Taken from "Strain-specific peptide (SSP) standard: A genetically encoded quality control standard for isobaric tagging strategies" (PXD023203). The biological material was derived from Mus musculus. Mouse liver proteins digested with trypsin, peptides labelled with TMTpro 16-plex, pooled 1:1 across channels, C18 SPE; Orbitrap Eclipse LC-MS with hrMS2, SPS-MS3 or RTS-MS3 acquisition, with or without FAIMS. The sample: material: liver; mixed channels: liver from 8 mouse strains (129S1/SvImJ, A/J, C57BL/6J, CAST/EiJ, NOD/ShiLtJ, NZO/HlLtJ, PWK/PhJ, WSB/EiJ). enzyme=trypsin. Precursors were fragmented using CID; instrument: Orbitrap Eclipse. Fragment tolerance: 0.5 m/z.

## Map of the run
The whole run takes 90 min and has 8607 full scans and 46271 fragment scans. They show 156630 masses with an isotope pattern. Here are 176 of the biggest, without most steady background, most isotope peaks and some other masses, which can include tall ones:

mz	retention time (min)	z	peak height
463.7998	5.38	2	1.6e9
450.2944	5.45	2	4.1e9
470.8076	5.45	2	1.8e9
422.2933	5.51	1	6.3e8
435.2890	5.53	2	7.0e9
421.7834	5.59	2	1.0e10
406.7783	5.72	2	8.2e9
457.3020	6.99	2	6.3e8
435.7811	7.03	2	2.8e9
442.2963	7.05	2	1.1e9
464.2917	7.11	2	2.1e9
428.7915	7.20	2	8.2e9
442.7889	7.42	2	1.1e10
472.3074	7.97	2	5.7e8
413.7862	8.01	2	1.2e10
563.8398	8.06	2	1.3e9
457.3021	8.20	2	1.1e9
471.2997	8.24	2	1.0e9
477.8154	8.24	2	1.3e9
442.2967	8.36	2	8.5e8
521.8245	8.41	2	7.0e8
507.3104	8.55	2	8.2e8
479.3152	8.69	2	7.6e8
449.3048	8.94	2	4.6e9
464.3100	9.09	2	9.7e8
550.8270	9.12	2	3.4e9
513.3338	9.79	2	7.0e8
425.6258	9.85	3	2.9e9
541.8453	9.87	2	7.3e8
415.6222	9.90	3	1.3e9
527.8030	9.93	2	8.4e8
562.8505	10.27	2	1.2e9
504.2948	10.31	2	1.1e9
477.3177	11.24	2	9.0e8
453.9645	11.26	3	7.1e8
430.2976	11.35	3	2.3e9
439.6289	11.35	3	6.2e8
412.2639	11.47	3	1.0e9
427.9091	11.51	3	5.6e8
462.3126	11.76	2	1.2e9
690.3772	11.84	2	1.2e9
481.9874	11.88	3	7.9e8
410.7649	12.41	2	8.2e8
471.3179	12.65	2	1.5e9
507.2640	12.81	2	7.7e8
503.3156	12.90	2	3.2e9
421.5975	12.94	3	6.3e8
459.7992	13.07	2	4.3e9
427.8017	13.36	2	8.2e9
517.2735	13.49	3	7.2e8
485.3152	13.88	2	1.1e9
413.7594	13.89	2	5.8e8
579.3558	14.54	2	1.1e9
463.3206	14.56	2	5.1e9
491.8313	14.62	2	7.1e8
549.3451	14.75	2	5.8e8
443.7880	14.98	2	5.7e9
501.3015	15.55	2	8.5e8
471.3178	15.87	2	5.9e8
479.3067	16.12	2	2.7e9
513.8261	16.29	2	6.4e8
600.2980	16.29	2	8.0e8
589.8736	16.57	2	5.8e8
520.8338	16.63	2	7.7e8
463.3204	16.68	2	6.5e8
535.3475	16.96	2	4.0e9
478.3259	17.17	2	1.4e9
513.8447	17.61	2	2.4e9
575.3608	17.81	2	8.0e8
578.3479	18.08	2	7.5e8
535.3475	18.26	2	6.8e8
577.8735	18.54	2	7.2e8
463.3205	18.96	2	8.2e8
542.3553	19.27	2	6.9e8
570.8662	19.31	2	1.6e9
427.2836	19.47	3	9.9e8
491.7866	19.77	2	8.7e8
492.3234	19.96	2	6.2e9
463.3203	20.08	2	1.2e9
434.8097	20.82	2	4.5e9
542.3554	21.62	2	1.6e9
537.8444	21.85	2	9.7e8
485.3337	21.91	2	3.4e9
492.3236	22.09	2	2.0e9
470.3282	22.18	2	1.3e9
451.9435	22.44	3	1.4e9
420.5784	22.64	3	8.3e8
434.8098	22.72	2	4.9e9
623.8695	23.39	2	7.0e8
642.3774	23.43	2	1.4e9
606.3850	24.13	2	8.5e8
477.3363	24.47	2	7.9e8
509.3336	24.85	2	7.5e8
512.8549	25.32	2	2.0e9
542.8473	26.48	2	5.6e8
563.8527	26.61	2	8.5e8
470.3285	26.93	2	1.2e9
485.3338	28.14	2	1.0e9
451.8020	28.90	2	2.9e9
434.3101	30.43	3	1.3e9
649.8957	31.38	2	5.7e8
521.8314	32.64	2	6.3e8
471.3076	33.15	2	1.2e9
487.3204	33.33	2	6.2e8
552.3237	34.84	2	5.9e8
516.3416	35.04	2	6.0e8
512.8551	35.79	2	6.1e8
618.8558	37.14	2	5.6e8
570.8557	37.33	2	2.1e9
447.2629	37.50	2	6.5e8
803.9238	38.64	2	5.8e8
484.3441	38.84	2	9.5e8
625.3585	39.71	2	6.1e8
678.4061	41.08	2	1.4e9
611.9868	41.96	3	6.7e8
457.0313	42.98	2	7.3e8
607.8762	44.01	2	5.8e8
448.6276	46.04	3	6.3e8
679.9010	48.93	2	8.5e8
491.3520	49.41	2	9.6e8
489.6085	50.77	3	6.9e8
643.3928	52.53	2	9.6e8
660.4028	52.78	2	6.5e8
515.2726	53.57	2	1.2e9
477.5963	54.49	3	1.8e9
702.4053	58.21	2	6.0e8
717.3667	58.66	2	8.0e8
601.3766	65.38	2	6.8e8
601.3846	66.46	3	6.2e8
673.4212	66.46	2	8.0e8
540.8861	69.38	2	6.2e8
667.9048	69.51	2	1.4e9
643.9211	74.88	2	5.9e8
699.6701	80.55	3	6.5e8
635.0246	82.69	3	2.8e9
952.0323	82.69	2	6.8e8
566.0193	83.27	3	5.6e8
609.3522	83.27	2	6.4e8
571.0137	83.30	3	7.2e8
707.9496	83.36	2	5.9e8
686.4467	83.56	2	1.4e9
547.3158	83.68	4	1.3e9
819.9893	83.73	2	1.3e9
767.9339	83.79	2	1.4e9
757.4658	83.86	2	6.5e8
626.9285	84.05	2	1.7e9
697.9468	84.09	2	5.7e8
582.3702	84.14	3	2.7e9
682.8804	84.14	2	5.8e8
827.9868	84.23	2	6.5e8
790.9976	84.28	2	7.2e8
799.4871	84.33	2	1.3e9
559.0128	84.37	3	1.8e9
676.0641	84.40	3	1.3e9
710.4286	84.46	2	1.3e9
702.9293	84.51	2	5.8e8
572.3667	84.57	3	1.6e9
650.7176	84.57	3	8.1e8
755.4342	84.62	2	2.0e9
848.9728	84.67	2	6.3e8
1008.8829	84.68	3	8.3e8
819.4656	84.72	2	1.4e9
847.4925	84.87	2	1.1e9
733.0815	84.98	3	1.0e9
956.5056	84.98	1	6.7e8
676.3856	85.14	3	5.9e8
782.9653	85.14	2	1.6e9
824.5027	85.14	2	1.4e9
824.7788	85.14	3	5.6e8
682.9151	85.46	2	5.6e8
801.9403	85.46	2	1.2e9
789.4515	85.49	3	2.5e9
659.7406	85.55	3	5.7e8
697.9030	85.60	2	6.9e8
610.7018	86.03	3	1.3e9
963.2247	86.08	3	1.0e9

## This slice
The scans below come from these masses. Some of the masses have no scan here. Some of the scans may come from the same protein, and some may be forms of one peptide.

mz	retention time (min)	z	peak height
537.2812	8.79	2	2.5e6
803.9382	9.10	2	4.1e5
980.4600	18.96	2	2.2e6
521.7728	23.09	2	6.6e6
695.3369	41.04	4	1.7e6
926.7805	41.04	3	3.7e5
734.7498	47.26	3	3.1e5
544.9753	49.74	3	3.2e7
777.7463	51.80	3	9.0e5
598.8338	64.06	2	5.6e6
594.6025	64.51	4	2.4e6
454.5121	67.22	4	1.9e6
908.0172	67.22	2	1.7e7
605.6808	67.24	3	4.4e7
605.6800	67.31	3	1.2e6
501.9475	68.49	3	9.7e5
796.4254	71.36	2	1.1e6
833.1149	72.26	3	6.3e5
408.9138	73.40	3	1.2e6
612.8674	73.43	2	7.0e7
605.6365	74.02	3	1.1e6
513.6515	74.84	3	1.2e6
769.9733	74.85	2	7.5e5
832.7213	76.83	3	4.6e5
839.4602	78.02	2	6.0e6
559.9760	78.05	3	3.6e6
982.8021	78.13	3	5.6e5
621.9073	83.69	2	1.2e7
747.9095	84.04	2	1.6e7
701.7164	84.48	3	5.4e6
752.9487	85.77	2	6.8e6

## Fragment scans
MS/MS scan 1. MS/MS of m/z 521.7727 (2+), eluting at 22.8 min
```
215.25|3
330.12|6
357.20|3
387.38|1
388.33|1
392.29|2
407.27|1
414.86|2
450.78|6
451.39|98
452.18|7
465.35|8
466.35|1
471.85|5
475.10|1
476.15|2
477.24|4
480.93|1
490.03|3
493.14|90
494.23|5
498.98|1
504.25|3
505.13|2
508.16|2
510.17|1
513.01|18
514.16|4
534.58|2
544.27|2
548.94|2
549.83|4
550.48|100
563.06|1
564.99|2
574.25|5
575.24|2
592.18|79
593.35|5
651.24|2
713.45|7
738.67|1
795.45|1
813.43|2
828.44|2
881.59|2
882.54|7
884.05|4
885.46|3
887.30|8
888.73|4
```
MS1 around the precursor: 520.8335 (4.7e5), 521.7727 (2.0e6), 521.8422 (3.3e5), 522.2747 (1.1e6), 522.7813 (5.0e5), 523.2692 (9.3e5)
Best match: [TMTpro]-STGYDPV
Probability correct: 80%
From: SUMO-activating enzyme subunit 2 (Uba2, Q9Z1F9), if the peptide is right
Peak assignments:
* 215.25 = y(2)
* 330.12 = y(3)
* 465.35 = a(2)
* 493.14 = y(4)
* 494.23 = y(4) isotope
* 513.01 = precursor-H2O²⁺
* 550.48 = y(5) or b(3)
* 651.24 = y(6)
* 713.45 = b(4)

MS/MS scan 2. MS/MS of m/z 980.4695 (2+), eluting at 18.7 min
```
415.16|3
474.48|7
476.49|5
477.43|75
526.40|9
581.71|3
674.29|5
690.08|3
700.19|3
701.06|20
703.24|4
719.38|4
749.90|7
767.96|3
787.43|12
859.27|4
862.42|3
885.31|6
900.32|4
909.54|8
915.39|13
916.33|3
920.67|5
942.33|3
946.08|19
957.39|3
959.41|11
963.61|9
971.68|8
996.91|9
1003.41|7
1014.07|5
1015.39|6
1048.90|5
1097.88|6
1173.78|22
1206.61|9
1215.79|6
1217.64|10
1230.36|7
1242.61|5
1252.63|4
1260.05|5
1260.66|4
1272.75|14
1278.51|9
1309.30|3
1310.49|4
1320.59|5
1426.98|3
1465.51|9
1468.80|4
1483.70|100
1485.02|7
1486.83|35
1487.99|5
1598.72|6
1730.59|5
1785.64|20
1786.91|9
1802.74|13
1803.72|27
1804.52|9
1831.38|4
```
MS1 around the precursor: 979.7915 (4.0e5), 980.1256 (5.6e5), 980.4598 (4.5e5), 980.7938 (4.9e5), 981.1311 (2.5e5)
Best match: [TMTpro]-GDGPGGGGSGGLSPEPSDR
Probability correct: 99%
From: Starch-binding domain-containing protein 1 (Stbd1, Q8C7E7)
Peak assignments:
* 474.48 = y(4)
* 477.43 = b(2)
* 787.43 = y(7)
* 957.39 = y(9)
* 971.68 = precursor-H2O²⁺
* 1003.41 = b(10)
* 1173.78 = b(12)
* 1215.79 = y(13)
* 1242.61 = b(13)-H2O
* 1260.66 = b(13)
* 1272.75 = y(14)
* 1468.80 = b(15)-H2O
* 1483.70 = y(17)
* 1486.83 = b(15)
* 1487.99 = b(15) isotope
* 1598.72 = y(18)
* 1785.64 = b(18)

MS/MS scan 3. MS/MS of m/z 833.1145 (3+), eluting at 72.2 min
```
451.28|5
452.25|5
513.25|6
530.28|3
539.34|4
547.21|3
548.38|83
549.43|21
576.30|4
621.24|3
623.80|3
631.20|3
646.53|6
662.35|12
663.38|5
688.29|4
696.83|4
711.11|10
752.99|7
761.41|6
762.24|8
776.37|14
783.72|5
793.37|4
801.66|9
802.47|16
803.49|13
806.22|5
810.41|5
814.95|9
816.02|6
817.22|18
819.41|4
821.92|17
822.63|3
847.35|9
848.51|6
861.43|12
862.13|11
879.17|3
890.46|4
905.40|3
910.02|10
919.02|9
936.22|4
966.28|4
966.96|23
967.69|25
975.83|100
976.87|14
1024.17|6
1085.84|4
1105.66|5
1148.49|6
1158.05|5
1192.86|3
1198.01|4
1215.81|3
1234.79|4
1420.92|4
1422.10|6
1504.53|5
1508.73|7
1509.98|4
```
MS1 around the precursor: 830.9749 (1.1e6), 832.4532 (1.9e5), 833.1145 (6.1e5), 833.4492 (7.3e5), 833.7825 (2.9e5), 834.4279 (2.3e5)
Best match: [TMTpro]-GTILISSEEGETEANNPK[TMTpro]
Probability correct: 99%
From: SUMO-activating enzyme subunit 2 (Uba2, Q9Z1F9)
Peak assignments:
* 451.28 = y(1)
* 539.34 = y(7)²⁺
* 548.38 = y(2)
* 549.43 = y(2) isotope
* 576.30 = b(3)
* 646.53 = b(10)²⁺
* 662.35 = y(3)
* 663.38 = y(3) isotope
* 696.83 = y(10)²⁺
* 711.11 = b(11)²⁺
* 776.37 = y(4)
* 802.47 = b(5)
* 847.35 = y(5)
* 861.43 = b(14)²⁺ or a(6)
* 966.96 = b(16)-H2O²⁺ or b(16)-NH3²⁺
* 975.83 = b(16)²⁺
* 1024.17 = b(17)²⁺
* 1105.66 = b(8)
* 1234.79 = b(9)

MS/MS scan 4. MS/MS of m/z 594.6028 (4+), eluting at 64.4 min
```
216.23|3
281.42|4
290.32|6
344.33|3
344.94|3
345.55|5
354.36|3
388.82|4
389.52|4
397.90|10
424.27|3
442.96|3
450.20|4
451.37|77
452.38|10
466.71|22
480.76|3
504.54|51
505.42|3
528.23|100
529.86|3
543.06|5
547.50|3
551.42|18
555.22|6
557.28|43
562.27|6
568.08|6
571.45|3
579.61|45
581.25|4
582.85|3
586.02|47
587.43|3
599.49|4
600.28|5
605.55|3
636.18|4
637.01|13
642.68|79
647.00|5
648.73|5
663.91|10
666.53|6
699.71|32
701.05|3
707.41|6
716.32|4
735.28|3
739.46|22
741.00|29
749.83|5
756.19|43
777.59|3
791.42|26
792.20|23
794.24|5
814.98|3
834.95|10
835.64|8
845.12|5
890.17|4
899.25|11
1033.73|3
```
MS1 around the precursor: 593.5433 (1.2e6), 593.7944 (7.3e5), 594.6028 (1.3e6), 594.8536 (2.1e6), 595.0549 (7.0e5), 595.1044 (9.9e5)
Best match: [TMTpro]-QK[TMTpro]QDAFALASQQK[TMTpro]
Probability correct: 99%
From: 3-ketoacyl-CoA thiolase B, peroxisomal (Acaa1b, Q8VCH0)
Peak assignments:
* 397.90 = y(4)²⁺
* 451.37 = y(1)
* 452.38 = y(1) isotope
* 579.61 = y(2)
* 663.91 = b(6)²⁺
* 699.71 = b(7)²⁺
* 707.41 = y(3)
* 756.19 = b(8)²⁺ or y(11)²⁺
* 791.42 = b(9)²⁺
* 834.95 = b(10)²⁺
* 899.25 = b(11)²⁺

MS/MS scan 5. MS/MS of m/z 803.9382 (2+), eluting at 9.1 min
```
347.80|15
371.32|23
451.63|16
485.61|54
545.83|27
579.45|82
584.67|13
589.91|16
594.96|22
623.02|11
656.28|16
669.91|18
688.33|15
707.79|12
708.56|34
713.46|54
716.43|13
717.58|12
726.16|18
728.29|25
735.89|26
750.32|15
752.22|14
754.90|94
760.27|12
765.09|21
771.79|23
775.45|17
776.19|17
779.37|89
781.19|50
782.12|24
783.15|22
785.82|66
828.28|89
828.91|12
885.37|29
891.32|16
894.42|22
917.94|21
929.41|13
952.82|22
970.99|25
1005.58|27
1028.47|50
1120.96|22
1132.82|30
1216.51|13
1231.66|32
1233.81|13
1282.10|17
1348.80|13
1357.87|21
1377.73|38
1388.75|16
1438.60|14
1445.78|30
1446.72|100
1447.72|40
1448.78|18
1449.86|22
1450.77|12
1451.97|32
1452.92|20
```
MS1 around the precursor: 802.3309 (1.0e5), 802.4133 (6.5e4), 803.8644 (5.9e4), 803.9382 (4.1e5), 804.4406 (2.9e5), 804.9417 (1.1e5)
Best match: [TMTpro]-AHAEDAEGAK[TMTpro]
Probability correct: 99%
From: N-acetylglutamate synthase, mitochondrial (Nags, Q8R4H7)
Peak assignments:
* 579.45 = y(3)
* 708.56 = y(4)
* 713.46 = b(4)
* 779.37 = y(5)
* 828.28 = b(5)
* 894.42 = y(6)
* 1005.58 = y(7)-H2O
* 1028.47 = b(7)
* 1231.66 = y(9)

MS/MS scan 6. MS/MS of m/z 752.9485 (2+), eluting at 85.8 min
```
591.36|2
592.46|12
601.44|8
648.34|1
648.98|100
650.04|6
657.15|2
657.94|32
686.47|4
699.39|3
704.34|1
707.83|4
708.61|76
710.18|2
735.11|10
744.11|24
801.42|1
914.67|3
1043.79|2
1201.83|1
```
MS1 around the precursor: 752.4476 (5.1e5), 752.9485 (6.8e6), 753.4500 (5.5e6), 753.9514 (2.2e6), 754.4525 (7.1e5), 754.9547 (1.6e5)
Best match: [TMTpro]-GGAVIVLEGTLTA
Probability correct: 90%
From: Phenazine biosynthesis-like domain-containing protein 1 (Pbld1, Q9DCG6) (or a close relative)
Peak assignments:
* 686.47 = y(7)-H2O
* 744.11 = precursor-H2O²⁺
* 914.67 = b(7)
* 1043.79 = b(8)
* 1201.83 = b(10)

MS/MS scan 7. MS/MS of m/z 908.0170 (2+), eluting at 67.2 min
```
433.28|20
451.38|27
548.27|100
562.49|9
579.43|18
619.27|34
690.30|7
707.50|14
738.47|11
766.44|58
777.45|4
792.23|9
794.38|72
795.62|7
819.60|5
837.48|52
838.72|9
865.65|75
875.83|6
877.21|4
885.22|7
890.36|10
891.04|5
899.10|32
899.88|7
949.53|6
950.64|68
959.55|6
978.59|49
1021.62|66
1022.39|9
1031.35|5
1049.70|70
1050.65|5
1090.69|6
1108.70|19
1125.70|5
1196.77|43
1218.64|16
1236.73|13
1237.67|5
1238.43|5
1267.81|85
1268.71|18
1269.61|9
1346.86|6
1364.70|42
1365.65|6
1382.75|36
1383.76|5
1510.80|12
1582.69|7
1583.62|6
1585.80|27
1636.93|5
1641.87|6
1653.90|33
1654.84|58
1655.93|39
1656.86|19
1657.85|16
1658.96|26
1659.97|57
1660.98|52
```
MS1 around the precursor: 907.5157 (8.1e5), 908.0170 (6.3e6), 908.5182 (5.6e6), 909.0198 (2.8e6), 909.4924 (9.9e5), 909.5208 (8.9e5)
Against scan 4, the neutral mass is about 560.36 Da lighter. The peaks in common include that scan's y(1), y(2) and y(3).
Best match: [TMTpro]-QDAFALASQQK[TMTpro]
Probability correct: 99%
From: 3-ketoacyl-CoA thiolase B, peroxisomal (Acaa1b, Q8VCH0)
Peak assignments:
* 433.28 = b(1)
* 451.38 = y(1)
* 548.27 = b(2)
* 579.43 = y(2)
* 619.27 = b(3)
* 707.50 = y(3)
* 738.47 = a(4)
* 766.44 = b(4)
* 777.45 = y(4)-NH3
* 794.38 = y(4)
* 819.60 = b(5)-H2O
* 837.48 = b(5)
* 865.65 = y(5)
* 899.10 = precursor-H2O²⁺
* 950.64 = b(6)
* 978.59 = y(6)
* 1021.62 = b(7)
* 1049.70 = y(7)
* 1050.65 = y(7) isotope
* 1090.69 = b(8)-H2O
* 1108.70 = b(8)
* 1196.77 = y(8)
* 1218.64 = b(9)-H2O
* 1236.73 = b(9)
* 1237.67 = b(9) isotope
* 1267.81 = y(9)
* 1268.71 = y(9) isotope
* 1346.86 = b(10)-H2O
* 1364.70 = b(10)
* 1365.65 = b(10) isotope
* 1382.75 = y(10)
* 1383.76 = y(10) isotope

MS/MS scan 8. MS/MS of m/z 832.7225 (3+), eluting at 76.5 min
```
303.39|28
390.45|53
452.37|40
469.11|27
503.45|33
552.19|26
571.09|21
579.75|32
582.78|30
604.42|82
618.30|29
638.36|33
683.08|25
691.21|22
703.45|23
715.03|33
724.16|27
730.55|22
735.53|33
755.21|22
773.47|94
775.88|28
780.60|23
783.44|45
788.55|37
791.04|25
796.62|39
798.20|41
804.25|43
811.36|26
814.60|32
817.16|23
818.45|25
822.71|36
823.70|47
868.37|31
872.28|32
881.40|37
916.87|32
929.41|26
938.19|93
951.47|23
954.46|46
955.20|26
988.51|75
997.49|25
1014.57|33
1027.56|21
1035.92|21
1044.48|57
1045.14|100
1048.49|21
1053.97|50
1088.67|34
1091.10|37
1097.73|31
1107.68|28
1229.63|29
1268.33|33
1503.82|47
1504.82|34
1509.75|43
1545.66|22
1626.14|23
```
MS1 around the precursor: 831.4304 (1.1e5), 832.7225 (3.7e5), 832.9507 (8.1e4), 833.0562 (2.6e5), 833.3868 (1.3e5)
Best match: [TMTpro]-NGSYDIGM[Oxidation]AC[Carbamidomethyl]GVESMTLSQR
Probability correct: 99%
From: 3-ketoacyl-CoA thiolase B, peroxisomal (Acaa1b, Q8VCH0)
Peak assignments:
* 303.39 = y(2)
* 390.45 = y(3)
* 503.45 = y(4)
* 604.42 = y(5)
* 715.03 = b(11)-H2O²⁺
* 724.16 = b(11)²⁺
* 735.53 = y(6)
* 773.47 = b(12)²⁺
* 822.71 = y(7)
* 881.40 = b(14)²⁺
* 938.19 = b(15)-H2O²⁺
* 951.47 = y(8)
* 954.46 = b(6)
* 997.49 = b(16)²⁺
* 1045.14 = b(17)-H2O²⁺
* 1053.97 = b(17)²⁺
* 1088.67 = b(18)-H2O²⁺
* 1097.73 = b(18)²⁺
* 1107.68 = y(10)
* 1229.63 = b(9)
* 1545.66 = b(12)

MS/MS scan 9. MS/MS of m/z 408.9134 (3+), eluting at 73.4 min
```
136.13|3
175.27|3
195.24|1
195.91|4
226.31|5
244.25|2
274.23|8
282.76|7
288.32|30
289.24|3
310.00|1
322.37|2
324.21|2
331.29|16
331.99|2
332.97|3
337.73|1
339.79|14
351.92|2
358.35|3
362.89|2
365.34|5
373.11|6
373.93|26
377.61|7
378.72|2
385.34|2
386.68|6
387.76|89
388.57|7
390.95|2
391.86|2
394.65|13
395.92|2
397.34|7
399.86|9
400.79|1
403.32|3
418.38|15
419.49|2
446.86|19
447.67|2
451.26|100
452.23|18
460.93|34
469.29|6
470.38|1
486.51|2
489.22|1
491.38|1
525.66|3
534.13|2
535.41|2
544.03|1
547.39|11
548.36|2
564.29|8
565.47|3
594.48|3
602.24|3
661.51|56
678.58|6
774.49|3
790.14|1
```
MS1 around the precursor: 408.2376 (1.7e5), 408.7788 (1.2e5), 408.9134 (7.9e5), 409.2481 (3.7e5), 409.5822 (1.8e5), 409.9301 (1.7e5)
Best match: [TMTpro]-IENIYLR
Probability correct: 98%
From: Long-chain-fatty-acid--CoA ligase 1 (Acsl1, P41216) (or a close relative)
Peak assignments:
* 136.13 = imm Y
* 175.27 = y(1)
* 282.76 = y(4)²⁺
* 288.32 = y(2)
* 331.29 = b(3)²⁺ or y(5)-NH3²⁺
* 339.79 = y(5)²⁺
* 387.76 = b(4)²⁺
* 418.38 = b(1)
* 419.49 = b(1) isotope
* 451.26 = y(3)
* 452.23 = y(3) isotope
* 547.39 = b(2)
* 548.36 = b(2) isotope
* 564.29 = y(4)
* 565.47 = y(4) isotope
* 661.51 = b(3)
* 678.58 = y(5)
* 774.49 = b(4)

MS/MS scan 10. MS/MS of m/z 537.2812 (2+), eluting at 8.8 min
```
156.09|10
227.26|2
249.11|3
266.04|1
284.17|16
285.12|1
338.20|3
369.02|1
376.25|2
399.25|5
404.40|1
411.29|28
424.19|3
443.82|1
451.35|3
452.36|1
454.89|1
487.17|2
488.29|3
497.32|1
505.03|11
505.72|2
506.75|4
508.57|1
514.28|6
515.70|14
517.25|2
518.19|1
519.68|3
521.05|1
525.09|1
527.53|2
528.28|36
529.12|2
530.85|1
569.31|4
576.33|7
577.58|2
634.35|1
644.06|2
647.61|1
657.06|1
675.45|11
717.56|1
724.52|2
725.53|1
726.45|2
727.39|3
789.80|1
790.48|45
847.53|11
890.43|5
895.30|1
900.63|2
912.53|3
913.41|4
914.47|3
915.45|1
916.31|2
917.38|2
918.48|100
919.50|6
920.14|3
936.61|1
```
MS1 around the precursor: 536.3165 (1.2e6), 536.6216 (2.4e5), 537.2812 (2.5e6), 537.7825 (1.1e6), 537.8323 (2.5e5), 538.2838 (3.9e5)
Best match: [TMTpro]-AEAVDGAH
Probability correct: 99%
From: Gamma-butyrobetaine dioxygenase (Bbox1, Q924Y0)
Peak assignments:
* 156.09 = y(1)
* 227.26 = y(2)
* 284.17 = y(3)
* 399.25 = y(4)
* 488.29 = b(2)-NH3
* 528.28 = precursor-H2O²⁺
* 569.31 = y(6)
* 576.33 = b(3)
* 675.45 = b(4)
* 790.48 = b(5)
* 847.53 = b(6)
* 890.43 = a(7)
* 918.48 = b(7)
* 919.50 = b(7) isotope

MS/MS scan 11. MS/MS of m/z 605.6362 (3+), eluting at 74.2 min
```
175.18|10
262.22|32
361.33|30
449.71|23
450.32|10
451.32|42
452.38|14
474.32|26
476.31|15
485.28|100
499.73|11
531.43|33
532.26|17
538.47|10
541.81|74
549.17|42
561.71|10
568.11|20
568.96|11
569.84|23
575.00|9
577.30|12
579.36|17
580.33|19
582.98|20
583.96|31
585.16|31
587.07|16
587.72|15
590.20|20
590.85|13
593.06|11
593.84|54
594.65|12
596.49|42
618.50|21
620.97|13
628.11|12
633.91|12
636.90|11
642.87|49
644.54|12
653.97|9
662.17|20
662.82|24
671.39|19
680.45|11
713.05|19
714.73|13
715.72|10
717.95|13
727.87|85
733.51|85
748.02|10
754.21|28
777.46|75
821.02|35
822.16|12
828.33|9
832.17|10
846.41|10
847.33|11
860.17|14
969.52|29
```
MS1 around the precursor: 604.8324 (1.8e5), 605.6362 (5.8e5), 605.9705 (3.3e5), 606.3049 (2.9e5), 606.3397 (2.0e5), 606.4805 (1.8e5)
Best match: [TMTpro]-M[Oxidation]MADEALDSGLVSR
Probability correct: 70%
Other possibilities: [TMTpro]-MM[Oxidation]ADEALDSGLVSR, 30%
Positional isomers that this scan does not fully resolve.
From: Delta(3,5)-Delta(2,4)-dienoyl-CoA isomerase, mitochondrial (Ech1, O35459)
Peak assignments under the best match:
* 175.18 = y(1)
* 262.22 = y(2)
* 361.33 = y(3)
* 474.32 = y(4)
* 531.43 = y(5)
* 541.81 = b(7)²⁺
* 618.50 = y(6)
* 633.91 = b(9)-H2O²⁺
* 642.87 = b(9)²⁺
* 671.39 = b(10)²⁺
* 727.87 = b(11)²⁺
* 733.51 = y(7)
* 777.46 = b(12)²⁺
* 821.02 = b(13)²⁺
* 969.52 = b(6)

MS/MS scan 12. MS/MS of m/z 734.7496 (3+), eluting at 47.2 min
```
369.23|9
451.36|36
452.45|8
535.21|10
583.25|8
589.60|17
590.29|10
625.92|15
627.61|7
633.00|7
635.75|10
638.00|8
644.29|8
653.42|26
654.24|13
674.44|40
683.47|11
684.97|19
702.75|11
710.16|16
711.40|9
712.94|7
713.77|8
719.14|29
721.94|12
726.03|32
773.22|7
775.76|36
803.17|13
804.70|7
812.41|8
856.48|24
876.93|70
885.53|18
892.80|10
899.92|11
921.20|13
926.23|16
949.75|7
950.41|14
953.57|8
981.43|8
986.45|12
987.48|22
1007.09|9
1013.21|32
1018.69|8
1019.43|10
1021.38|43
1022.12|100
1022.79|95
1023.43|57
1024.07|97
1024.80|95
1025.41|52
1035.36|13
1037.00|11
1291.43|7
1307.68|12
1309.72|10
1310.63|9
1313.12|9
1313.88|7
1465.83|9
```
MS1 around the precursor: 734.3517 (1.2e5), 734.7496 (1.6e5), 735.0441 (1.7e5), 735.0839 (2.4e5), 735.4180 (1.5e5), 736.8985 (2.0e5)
Best match: [TMTpro]-K[TMTpro]PSAGEAGGWSDK[TMTpro]
Probability correct: 99%
From: CD99 antigen-like protein 2 (Cd99l2, Q8BIF0)
Peak assignments:
* 369.23 = b(1)²⁺
* 451.36 = y(1)
* 452.45 = y(1) isotope
* 590.29 = b(6)²⁺
* 653.42 = y(3)
* 684.97 = y(11)²⁺
* 775.76 = b(10)²⁺
* 876.93 = b(12)²⁺
* 953.57 = y(6)
* 1024.80 = y(7)
* 1465.83 = y(12)

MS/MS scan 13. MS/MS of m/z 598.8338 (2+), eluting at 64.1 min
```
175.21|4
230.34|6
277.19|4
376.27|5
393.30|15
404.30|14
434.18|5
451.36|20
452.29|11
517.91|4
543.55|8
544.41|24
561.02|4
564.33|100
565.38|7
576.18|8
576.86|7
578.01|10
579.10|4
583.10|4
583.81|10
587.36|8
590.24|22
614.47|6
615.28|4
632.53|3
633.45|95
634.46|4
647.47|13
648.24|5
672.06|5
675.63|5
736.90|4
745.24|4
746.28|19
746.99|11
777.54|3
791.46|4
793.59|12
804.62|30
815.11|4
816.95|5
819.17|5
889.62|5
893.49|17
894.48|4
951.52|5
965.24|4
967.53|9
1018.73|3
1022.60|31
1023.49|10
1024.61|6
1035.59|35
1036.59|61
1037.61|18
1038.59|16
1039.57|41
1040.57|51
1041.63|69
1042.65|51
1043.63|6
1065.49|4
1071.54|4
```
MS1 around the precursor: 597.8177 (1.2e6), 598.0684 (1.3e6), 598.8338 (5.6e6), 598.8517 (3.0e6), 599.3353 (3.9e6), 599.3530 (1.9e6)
Best match: none found

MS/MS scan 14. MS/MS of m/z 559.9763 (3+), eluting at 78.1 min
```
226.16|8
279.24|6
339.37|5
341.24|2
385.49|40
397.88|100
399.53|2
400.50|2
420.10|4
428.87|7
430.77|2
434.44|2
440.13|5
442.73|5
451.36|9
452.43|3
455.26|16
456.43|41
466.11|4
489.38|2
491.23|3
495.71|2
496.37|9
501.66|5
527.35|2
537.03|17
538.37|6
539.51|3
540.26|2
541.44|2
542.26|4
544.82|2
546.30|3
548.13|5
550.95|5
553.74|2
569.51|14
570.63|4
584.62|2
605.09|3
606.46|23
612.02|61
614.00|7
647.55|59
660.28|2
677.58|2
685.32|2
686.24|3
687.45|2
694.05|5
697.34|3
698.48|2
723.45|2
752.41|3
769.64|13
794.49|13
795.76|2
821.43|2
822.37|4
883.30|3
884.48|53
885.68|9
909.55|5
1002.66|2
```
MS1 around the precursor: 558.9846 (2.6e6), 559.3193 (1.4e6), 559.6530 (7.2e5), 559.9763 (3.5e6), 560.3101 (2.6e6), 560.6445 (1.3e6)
Best match: [TMTpro]-DSVYDPQLAPLR
Probability correct: 99%
From: Carbonic anhydrase 5A, mitochondrial (Ca5a, P23589)
Peak assignments:
* 385.49 = y(3)
* 397.88 = y(7)²⁺
* 455.26 = y(8)²⁺
* 456.43 = y(4)
* 537.03 = y(9)²⁺
* 569.51 = y(5)
* 570.63 = y(5) isotope
* 606.46 = b(3)
* 612.02 = b(8)²⁺
* 647.55 = b(9)²⁺
* 769.64 = b(4)
* 794.49 = y(7)
* 884.48 = b(5)
* 909.55 = y(8)

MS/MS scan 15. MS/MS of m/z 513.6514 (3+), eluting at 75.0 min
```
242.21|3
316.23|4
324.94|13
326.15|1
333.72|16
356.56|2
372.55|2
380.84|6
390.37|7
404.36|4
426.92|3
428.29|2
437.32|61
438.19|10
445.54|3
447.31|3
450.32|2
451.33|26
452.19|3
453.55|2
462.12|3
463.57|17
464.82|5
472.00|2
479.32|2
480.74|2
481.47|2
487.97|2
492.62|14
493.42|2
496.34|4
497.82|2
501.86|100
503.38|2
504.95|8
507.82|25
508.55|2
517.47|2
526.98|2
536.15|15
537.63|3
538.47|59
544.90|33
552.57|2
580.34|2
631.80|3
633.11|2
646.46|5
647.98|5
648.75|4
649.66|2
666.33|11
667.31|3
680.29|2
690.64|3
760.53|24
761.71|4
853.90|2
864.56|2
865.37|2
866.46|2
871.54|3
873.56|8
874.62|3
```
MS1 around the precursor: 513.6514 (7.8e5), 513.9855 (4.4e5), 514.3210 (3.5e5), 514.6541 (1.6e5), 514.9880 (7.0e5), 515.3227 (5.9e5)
Best match: [TMTpro]-LDVAGIQSK[TMTpro]
Probability correct: 98%
From: CD59B glycoprotein (Cd59b, P58019)
Peak assignments:
* 333.72 = y(3)²⁺
* 380.84 = b(5)²⁺
* 437.32 = b(6)²⁺
* 451.33 = y(1)
* 452.19 = y(1) isotope
* 492.62 = b(7)-H2O²⁺
* 507.82 = precursor-H2O³⁺
* 536.15 = b(8)-H2O²⁺
* 538.47 = y(2)
* 544.90 = b(8)²⁺
* 666.33 = y(3)
* 667.31 = y(3) isotope
* 760.53 = b(5)
* 761.71 = b(5) isotope
* 873.56 = b(6)
* 874.62 = b(6) isotope

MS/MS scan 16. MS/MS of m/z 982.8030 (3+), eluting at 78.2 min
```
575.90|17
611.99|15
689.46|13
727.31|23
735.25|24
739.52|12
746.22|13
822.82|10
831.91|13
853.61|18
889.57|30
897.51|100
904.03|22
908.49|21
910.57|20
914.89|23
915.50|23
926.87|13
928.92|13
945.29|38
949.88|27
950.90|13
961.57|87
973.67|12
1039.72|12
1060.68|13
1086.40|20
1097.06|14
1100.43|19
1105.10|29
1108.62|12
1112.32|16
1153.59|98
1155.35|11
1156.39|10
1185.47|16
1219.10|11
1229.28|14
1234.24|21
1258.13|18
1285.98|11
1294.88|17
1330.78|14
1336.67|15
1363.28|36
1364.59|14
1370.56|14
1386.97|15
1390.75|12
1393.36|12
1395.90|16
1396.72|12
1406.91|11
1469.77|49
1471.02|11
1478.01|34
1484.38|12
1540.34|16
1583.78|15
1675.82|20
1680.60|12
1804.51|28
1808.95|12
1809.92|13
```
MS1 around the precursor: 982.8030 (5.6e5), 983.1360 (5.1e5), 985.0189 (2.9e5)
Best match: [TMTpro]-AAEIGYEDPINPTYEATNAM[Oxidation]YHR
Probability correct: 99%
From: Proline dehydrogenase 1, mitochondrial (Prodh, Q9WU79)
Peak assignments:
* 689.46 = b(4)
* 735.25 = y(12)²⁺
* 739.52 = b(11)²⁺
* 897.51 = y(15)²⁺
* 908.49 = y(7)
* 961.57 = y(8)-H2O
* 1108.62 = y(9)
* 1153.59 = b(8)
* 1285.98 = y(22)²⁺
* 1386.97 = b(22)²⁺
* 1469.77 = y(12)
* 1478.01 = b(11)
* 1583.78 = y(13)
* 1675.82 = b(13)

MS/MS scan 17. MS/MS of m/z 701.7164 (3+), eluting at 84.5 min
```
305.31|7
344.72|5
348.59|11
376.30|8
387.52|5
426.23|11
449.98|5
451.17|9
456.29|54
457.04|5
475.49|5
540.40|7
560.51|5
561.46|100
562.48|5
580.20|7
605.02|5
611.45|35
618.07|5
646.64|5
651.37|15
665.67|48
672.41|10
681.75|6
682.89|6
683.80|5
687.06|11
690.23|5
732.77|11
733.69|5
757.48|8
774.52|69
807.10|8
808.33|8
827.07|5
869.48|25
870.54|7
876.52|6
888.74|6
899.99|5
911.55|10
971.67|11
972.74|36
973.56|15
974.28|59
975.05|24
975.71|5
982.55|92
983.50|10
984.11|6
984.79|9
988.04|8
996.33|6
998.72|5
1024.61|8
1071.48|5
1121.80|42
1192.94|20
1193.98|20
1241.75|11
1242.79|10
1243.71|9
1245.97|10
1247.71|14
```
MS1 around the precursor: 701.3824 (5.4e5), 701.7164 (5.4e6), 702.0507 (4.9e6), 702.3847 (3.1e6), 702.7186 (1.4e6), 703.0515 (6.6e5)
Best match: [TMTpro]-WNTYIPLHYC[Carbamidomethyl]K[TMTpro]
Probability correct: 99%
From: Starch-binding domain-containing protein 1 (Stbd1, Q8C7E7)
Peak assignments:
* 451.17 = y(1)
* 456.29 = y(4)²⁺
* 540.40 = b(6)²⁺
* 561.46 = y(6)²⁺
* 611.45 = y(2)
* 618.07 = y(7)²⁺
* 665.67 = b(8)²⁺
* 757.48 = y(3)-NH3
* 774.52 = y(3)
* 807.10 = y(10)²⁺
* 827.07 = b(10)²⁺
* 869.48 = b(4)
* 870.54 = b(4) isotope
* 911.55 = y(4)
* 982.55 = b(5)
* 983.50 = b(5) isotope
* 1024.61 = y(5)
* 1121.80 = y(6)
* 1192.94 = b(7)

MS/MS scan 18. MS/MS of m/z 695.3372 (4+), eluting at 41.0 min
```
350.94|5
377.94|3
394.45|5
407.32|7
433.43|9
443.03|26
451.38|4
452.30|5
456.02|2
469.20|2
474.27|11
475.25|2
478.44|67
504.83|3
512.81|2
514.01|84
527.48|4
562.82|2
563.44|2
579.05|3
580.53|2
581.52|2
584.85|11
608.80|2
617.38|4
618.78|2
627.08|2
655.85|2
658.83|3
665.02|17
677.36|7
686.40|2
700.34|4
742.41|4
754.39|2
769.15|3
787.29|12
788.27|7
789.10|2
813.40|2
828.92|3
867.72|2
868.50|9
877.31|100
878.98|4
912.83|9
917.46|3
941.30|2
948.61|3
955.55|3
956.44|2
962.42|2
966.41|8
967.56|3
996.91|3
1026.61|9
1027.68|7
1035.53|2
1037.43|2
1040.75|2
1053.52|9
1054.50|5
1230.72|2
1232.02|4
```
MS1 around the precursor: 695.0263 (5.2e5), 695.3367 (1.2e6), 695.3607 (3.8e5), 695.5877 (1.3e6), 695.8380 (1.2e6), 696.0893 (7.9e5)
Best match: [TMTpro]-GAPPGEAAAPGDGPGGGGSGGLSPEPSDR
Probability correct: 90%
From: Starch-binding domain-containing protein 1 (Stbd1, Q8C7E7)
Peak assignments:
* 433.43 = b(2)
* 443.03 = b(7)²⁺
* 474.27 = y(4)
* 475.25 = y(4) isotope
* 478.44 = b(8)²⁺
* 514.01 = b(9)²⁺
* 700.34 = y(6)
* 742.41 = y(17)²⁺
* 787.29 = y(7)
* 788.27 = y(7) isotope
* 877.31 = y(20)²⁺
* 912.83 = y(21)²⁺
* 955.55 = b(8)
* 956.44 = b(8) isotope
* 1026.61 = b(9)
* 1027.68 = b(9) isotope

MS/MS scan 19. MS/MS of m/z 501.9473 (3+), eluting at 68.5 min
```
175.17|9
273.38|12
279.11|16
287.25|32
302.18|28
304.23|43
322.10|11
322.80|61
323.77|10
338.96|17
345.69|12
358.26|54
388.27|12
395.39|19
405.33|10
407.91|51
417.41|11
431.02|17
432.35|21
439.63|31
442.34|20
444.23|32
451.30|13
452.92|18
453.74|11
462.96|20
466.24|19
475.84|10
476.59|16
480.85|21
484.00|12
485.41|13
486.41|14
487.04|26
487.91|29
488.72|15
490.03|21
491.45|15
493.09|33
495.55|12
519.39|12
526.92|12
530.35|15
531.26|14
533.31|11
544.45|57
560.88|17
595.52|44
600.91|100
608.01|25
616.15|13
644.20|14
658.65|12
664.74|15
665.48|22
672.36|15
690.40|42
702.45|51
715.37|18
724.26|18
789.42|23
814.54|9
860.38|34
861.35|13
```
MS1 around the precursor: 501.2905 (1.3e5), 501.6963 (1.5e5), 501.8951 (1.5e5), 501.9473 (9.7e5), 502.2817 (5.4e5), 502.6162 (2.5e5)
Best match: [TMTpro]-GNPAAVC[Carbamidomethyl]LLER
Probability correct: 99%
From: Phenazine biosynthesis-like domain-containing protein 1 (Pbld1, Q9DCG6) (or a close relative)
Peak assignments:
* 175.17 = y(1)
* 304.23 = y(2)
* 345.69 = y(5)²⁺
* 358.26 = b(5)²⁺
* 395.39 = y(6)²⁺
* 407.91 = b(6)²⁺
* 417.41 = y(3)
* 431.02 = y(7)²⁺
* 466.24 = y(8)²⁺
* 487.91 = b(7)²⁺
* 530.35 = y(4)
* 544.45 = b(8)²⁺
* 600.91 = b(9)²⁺
* 665.48 = b(10)²⁺
* 690.40 = y(5)
* 715.37 = b(5)
* 789.42 = y(6)
* 814.54 = b(6)
* 860.38 = y(7)
* 861.35 = y(7) isotope

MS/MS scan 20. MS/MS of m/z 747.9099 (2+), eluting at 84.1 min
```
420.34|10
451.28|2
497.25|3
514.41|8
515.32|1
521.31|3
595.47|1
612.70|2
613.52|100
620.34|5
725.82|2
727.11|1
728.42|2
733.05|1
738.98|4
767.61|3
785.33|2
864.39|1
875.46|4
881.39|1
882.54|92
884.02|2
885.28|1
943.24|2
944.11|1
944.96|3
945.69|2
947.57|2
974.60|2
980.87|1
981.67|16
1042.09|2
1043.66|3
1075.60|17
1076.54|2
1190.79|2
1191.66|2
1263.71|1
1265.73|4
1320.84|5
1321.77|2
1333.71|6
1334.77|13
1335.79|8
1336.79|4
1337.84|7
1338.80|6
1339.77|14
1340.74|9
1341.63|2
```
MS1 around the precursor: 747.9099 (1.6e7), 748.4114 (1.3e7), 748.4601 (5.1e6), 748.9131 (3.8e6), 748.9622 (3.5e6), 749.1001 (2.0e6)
Best match: [TMTpro]-DTVFDVPIER
Probability correct: 99%
From: Gamma-butyrobetaine dioxygenase (Bbox1, Q924Y0)
Peak assignments:
* 420.34 = b(1)
* 497.25 = y(4)-NH3
* 514.41 = y(4)
* 515.32 = y(4) isotope
* 521.31 = b(2)
* 613.52 = y(5)
* 620.34 = b(3)
* 728.42 = y(6)
* 738.98 = precursor-H2O²⁺
* 767.61 = b(4)
* 875.46 = y(7)
* 882.54 = b(5)
* 974.60 = y(8)
* 981.67 = b(6)
* 1075.60 = y(9)
* 1076.54 = y(9) isotope
* 1320.84 = b(9)
* 1321.77 = b(9) isotope

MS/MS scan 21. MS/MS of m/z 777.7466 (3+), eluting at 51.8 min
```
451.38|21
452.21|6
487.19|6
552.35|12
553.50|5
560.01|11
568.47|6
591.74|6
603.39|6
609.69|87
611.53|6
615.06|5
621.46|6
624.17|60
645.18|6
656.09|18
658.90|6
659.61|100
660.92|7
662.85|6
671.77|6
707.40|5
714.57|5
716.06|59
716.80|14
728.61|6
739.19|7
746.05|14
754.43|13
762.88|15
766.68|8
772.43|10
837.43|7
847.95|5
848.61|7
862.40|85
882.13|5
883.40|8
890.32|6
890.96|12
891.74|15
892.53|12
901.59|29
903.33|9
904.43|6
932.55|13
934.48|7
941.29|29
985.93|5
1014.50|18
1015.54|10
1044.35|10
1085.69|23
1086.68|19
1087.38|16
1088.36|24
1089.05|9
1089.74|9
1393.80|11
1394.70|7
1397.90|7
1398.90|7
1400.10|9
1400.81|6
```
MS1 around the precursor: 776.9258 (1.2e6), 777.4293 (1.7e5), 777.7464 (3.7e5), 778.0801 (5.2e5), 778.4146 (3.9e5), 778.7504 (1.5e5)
Best match: [TMTpro]-QGT[Formyl]FHSQQALEYGTK[TMTpro]
Probability correct: 80%
From: Succinate--CoA ligase [ADP/GDP-forming] subunit alpha, mitochondrial (Suclg1, Q9WUM5), if the peptide is right
Peak assignments:
* 451.38 = y(1)
* 452.21 = y(1) isotope
* 552.35 = y(2)
* 553.50 = y(2) isotope
* 560.01 = b(7)²⁺
* 609.69 = y(3)
* 624.17 = b(8)²⁺
* 659.61 = b(9)²⁺
* 671.77 = y(9)²⁺
* 716.06 = b(10)²⁺
* 754.43 = y(4)-H2O
* 766.68 = b(4)
* 772.43 = y(4)
* 862.40 = b(12)²⁺
* 901.59 = y(5)
* 903.33 = b(5)
* 904.43 = b(5) isotope
* 941.29 = b(14)²⁺ or y(14)-H2O²⁺
* 1014.50 = y(6)
* 1015.54 = y(6) isotope
* 1085.69 = y(7)
* 1086.68 = y(7) isotope

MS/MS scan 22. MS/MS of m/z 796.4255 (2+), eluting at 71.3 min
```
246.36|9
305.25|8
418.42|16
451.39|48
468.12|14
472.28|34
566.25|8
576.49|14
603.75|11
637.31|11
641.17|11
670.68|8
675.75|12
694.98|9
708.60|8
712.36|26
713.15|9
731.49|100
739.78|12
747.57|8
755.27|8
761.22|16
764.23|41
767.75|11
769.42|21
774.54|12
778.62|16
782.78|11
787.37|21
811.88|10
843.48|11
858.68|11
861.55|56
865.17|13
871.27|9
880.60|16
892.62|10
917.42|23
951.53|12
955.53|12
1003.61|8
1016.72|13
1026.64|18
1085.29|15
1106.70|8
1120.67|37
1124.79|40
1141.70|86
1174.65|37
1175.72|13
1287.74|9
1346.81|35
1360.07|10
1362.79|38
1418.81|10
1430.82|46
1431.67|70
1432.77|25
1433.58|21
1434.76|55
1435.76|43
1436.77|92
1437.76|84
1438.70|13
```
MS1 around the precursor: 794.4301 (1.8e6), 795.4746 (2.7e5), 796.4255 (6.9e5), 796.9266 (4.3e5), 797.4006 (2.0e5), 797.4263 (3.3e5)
Best match: [TMTpro]-LGTVADCGVPEAR
Probability correct: 99%
From: Succinate-semialdehyde dehydrogenase, mitochondrial (Aldh5a1, Q8BWF0)
Peak assignments:
* 246.36 = y(2)
* 418.42 = b(1)
* 472.28 = y(4)
* 576.49 = b(3)
* 731.49 = y(7)
* 787.37 = precursor-H2O²⁺
* 843.48 = b(6)-H2O
* 861.55 = b(6)
* 917.42 = y(9)
* 1003.61 = b(8)-H2O
* 1120.67 = b(9)
* 1174.65 = y(12)
* 1175.72 = y(12) isotope
* 1346.81 = b(11)

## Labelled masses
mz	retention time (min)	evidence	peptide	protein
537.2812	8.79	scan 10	[TMTpro]-AEAVDGAH	Bbox1
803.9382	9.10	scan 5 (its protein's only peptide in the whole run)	[TMTpro]-AHAEDAEGAK[TMTpro]	Nags (rests on one peptide)
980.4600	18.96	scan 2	[TMTpro]-GDGPGGGGSGGLSPEPSDR	Stbd1
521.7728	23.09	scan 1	[TMTpro]-STGYDPV (uncertain)	Uba2, if the peptide is right
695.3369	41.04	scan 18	[TMTpro]-GAPPGEAAAPGDGPGGGGSGGLSPEPSDR	Stbd1
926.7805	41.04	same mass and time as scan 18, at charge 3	[TMTpro]-GAPPGEAAAPGDGPGGGGSGGLSPEPSDR	Stbd1
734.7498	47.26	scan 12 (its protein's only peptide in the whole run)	[TMTpro]-K[TMTpro]PSAGEAGGWSDK[TMTpro]	Cd99l2 (rests on one peptide)
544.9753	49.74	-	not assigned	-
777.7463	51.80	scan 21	[TMTpro]-QGT[Formyl]FHSQQALEYGTK[TMTpro] (uncertain)	Suclg1, if the peptide is right
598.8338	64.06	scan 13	not assigned	-
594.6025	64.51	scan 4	[TMTpro]-QK[TMTpro]QDAFALASQQK[TMTpro]	Acaa1b
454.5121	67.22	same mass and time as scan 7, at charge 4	[TMTpro]-QDAFALASQQK[TMTpro]	Acaa1b
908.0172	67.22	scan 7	[TMTpro]-QDAFALASQQK[TMTpro]	Acaa1b
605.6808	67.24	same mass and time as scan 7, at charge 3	[TMTpro]-QDAFALASQQK[TMTpro]	Acaa1b
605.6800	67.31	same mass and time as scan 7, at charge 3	[TMTpro]-QDAFALASQQK[TMTpro]	Acaa1b
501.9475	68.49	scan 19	[TMTpro]-GNPAAVC[Carbamidomethyl]LLER	Pbld1 (or a close relative)
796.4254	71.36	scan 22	[TMTpro]-LGTVADCGVPEAR	Aldh5a1
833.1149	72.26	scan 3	[TMTpro]-GTILISSEEGETEANNPK[TMTpro]	Uba2
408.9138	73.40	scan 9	[TMTpro]-IENIYLR	Acsl1 (or a close relative)
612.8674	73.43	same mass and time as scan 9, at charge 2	[TMTpro]-IENIYLR	Acsl1 (or a close relative)
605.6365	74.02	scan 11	[TMTpro]-M[Oxidation]MADEALDSGLVSR (site uncertain)	Ech1
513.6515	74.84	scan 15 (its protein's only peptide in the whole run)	[TMTpro]-LDVAGIQSK[TMTpro]	Cd59b (rests on one peptide)
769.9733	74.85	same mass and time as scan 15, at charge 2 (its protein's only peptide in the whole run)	[TMTpro]-LDVAGIQSK[TMTpro]	Cd59b (rests on one peptide)
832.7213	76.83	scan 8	[TMTpro]-NGSYDIGM[Oxidation]AC[Carbamidomethyl]GVESMTLSQR	Acaa1b
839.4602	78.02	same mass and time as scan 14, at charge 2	[TMTpro]-DSVYDPQLAPLR	Ca5a
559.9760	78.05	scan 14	[TMTpro]-DSVYDPQLAPLR	Ca5a
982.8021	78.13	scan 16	[TMTpro]-AAEIGYEDPINPTYEATNAM[Oxidation]YHR	Prodh
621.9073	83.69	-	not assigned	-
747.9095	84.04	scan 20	[TMTpro]-DTVFDVPIER	Bbox1
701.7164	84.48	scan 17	[TMTpro]-WNTYIPLHYC[Carbamidomethyl]K[TMTpro]	Stbd1
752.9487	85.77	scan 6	[TMTpro]-GGAVIVLEGTLTA	Pbld1 (or a close relative)

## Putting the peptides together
- Scans 2, 17 and 18: 3 peptides of Starch-binding domain-containing protein 1 (Stbd1, Q8C7E7). These scans cover residues 42-70 and 273-283 of its 338 residues.
- Scans 4, 7 and 8: 3 peptides of 3-ketoacyl-CoA thiolase B, peroxisomal (Acaa1b, Q8VCH0). These scans cover residues 139-158 and 197-209 of its 424 residues.
- Scans 6 and 19: 2 peptides of Phenazine biosynthesis-like domain-containing protein 1 (Pbld1, Q9DCG6). These scans cover residues 18-28 and 276-288 of its 288 residues. Each could also come from a close relative.
- Scans 10 and 20: 2 peptides of Gamma-butyrobetaine dioxygenase (Bbox1, Q924Y0). These scans cover residues 8-15 and 297-306 of its 387 residues.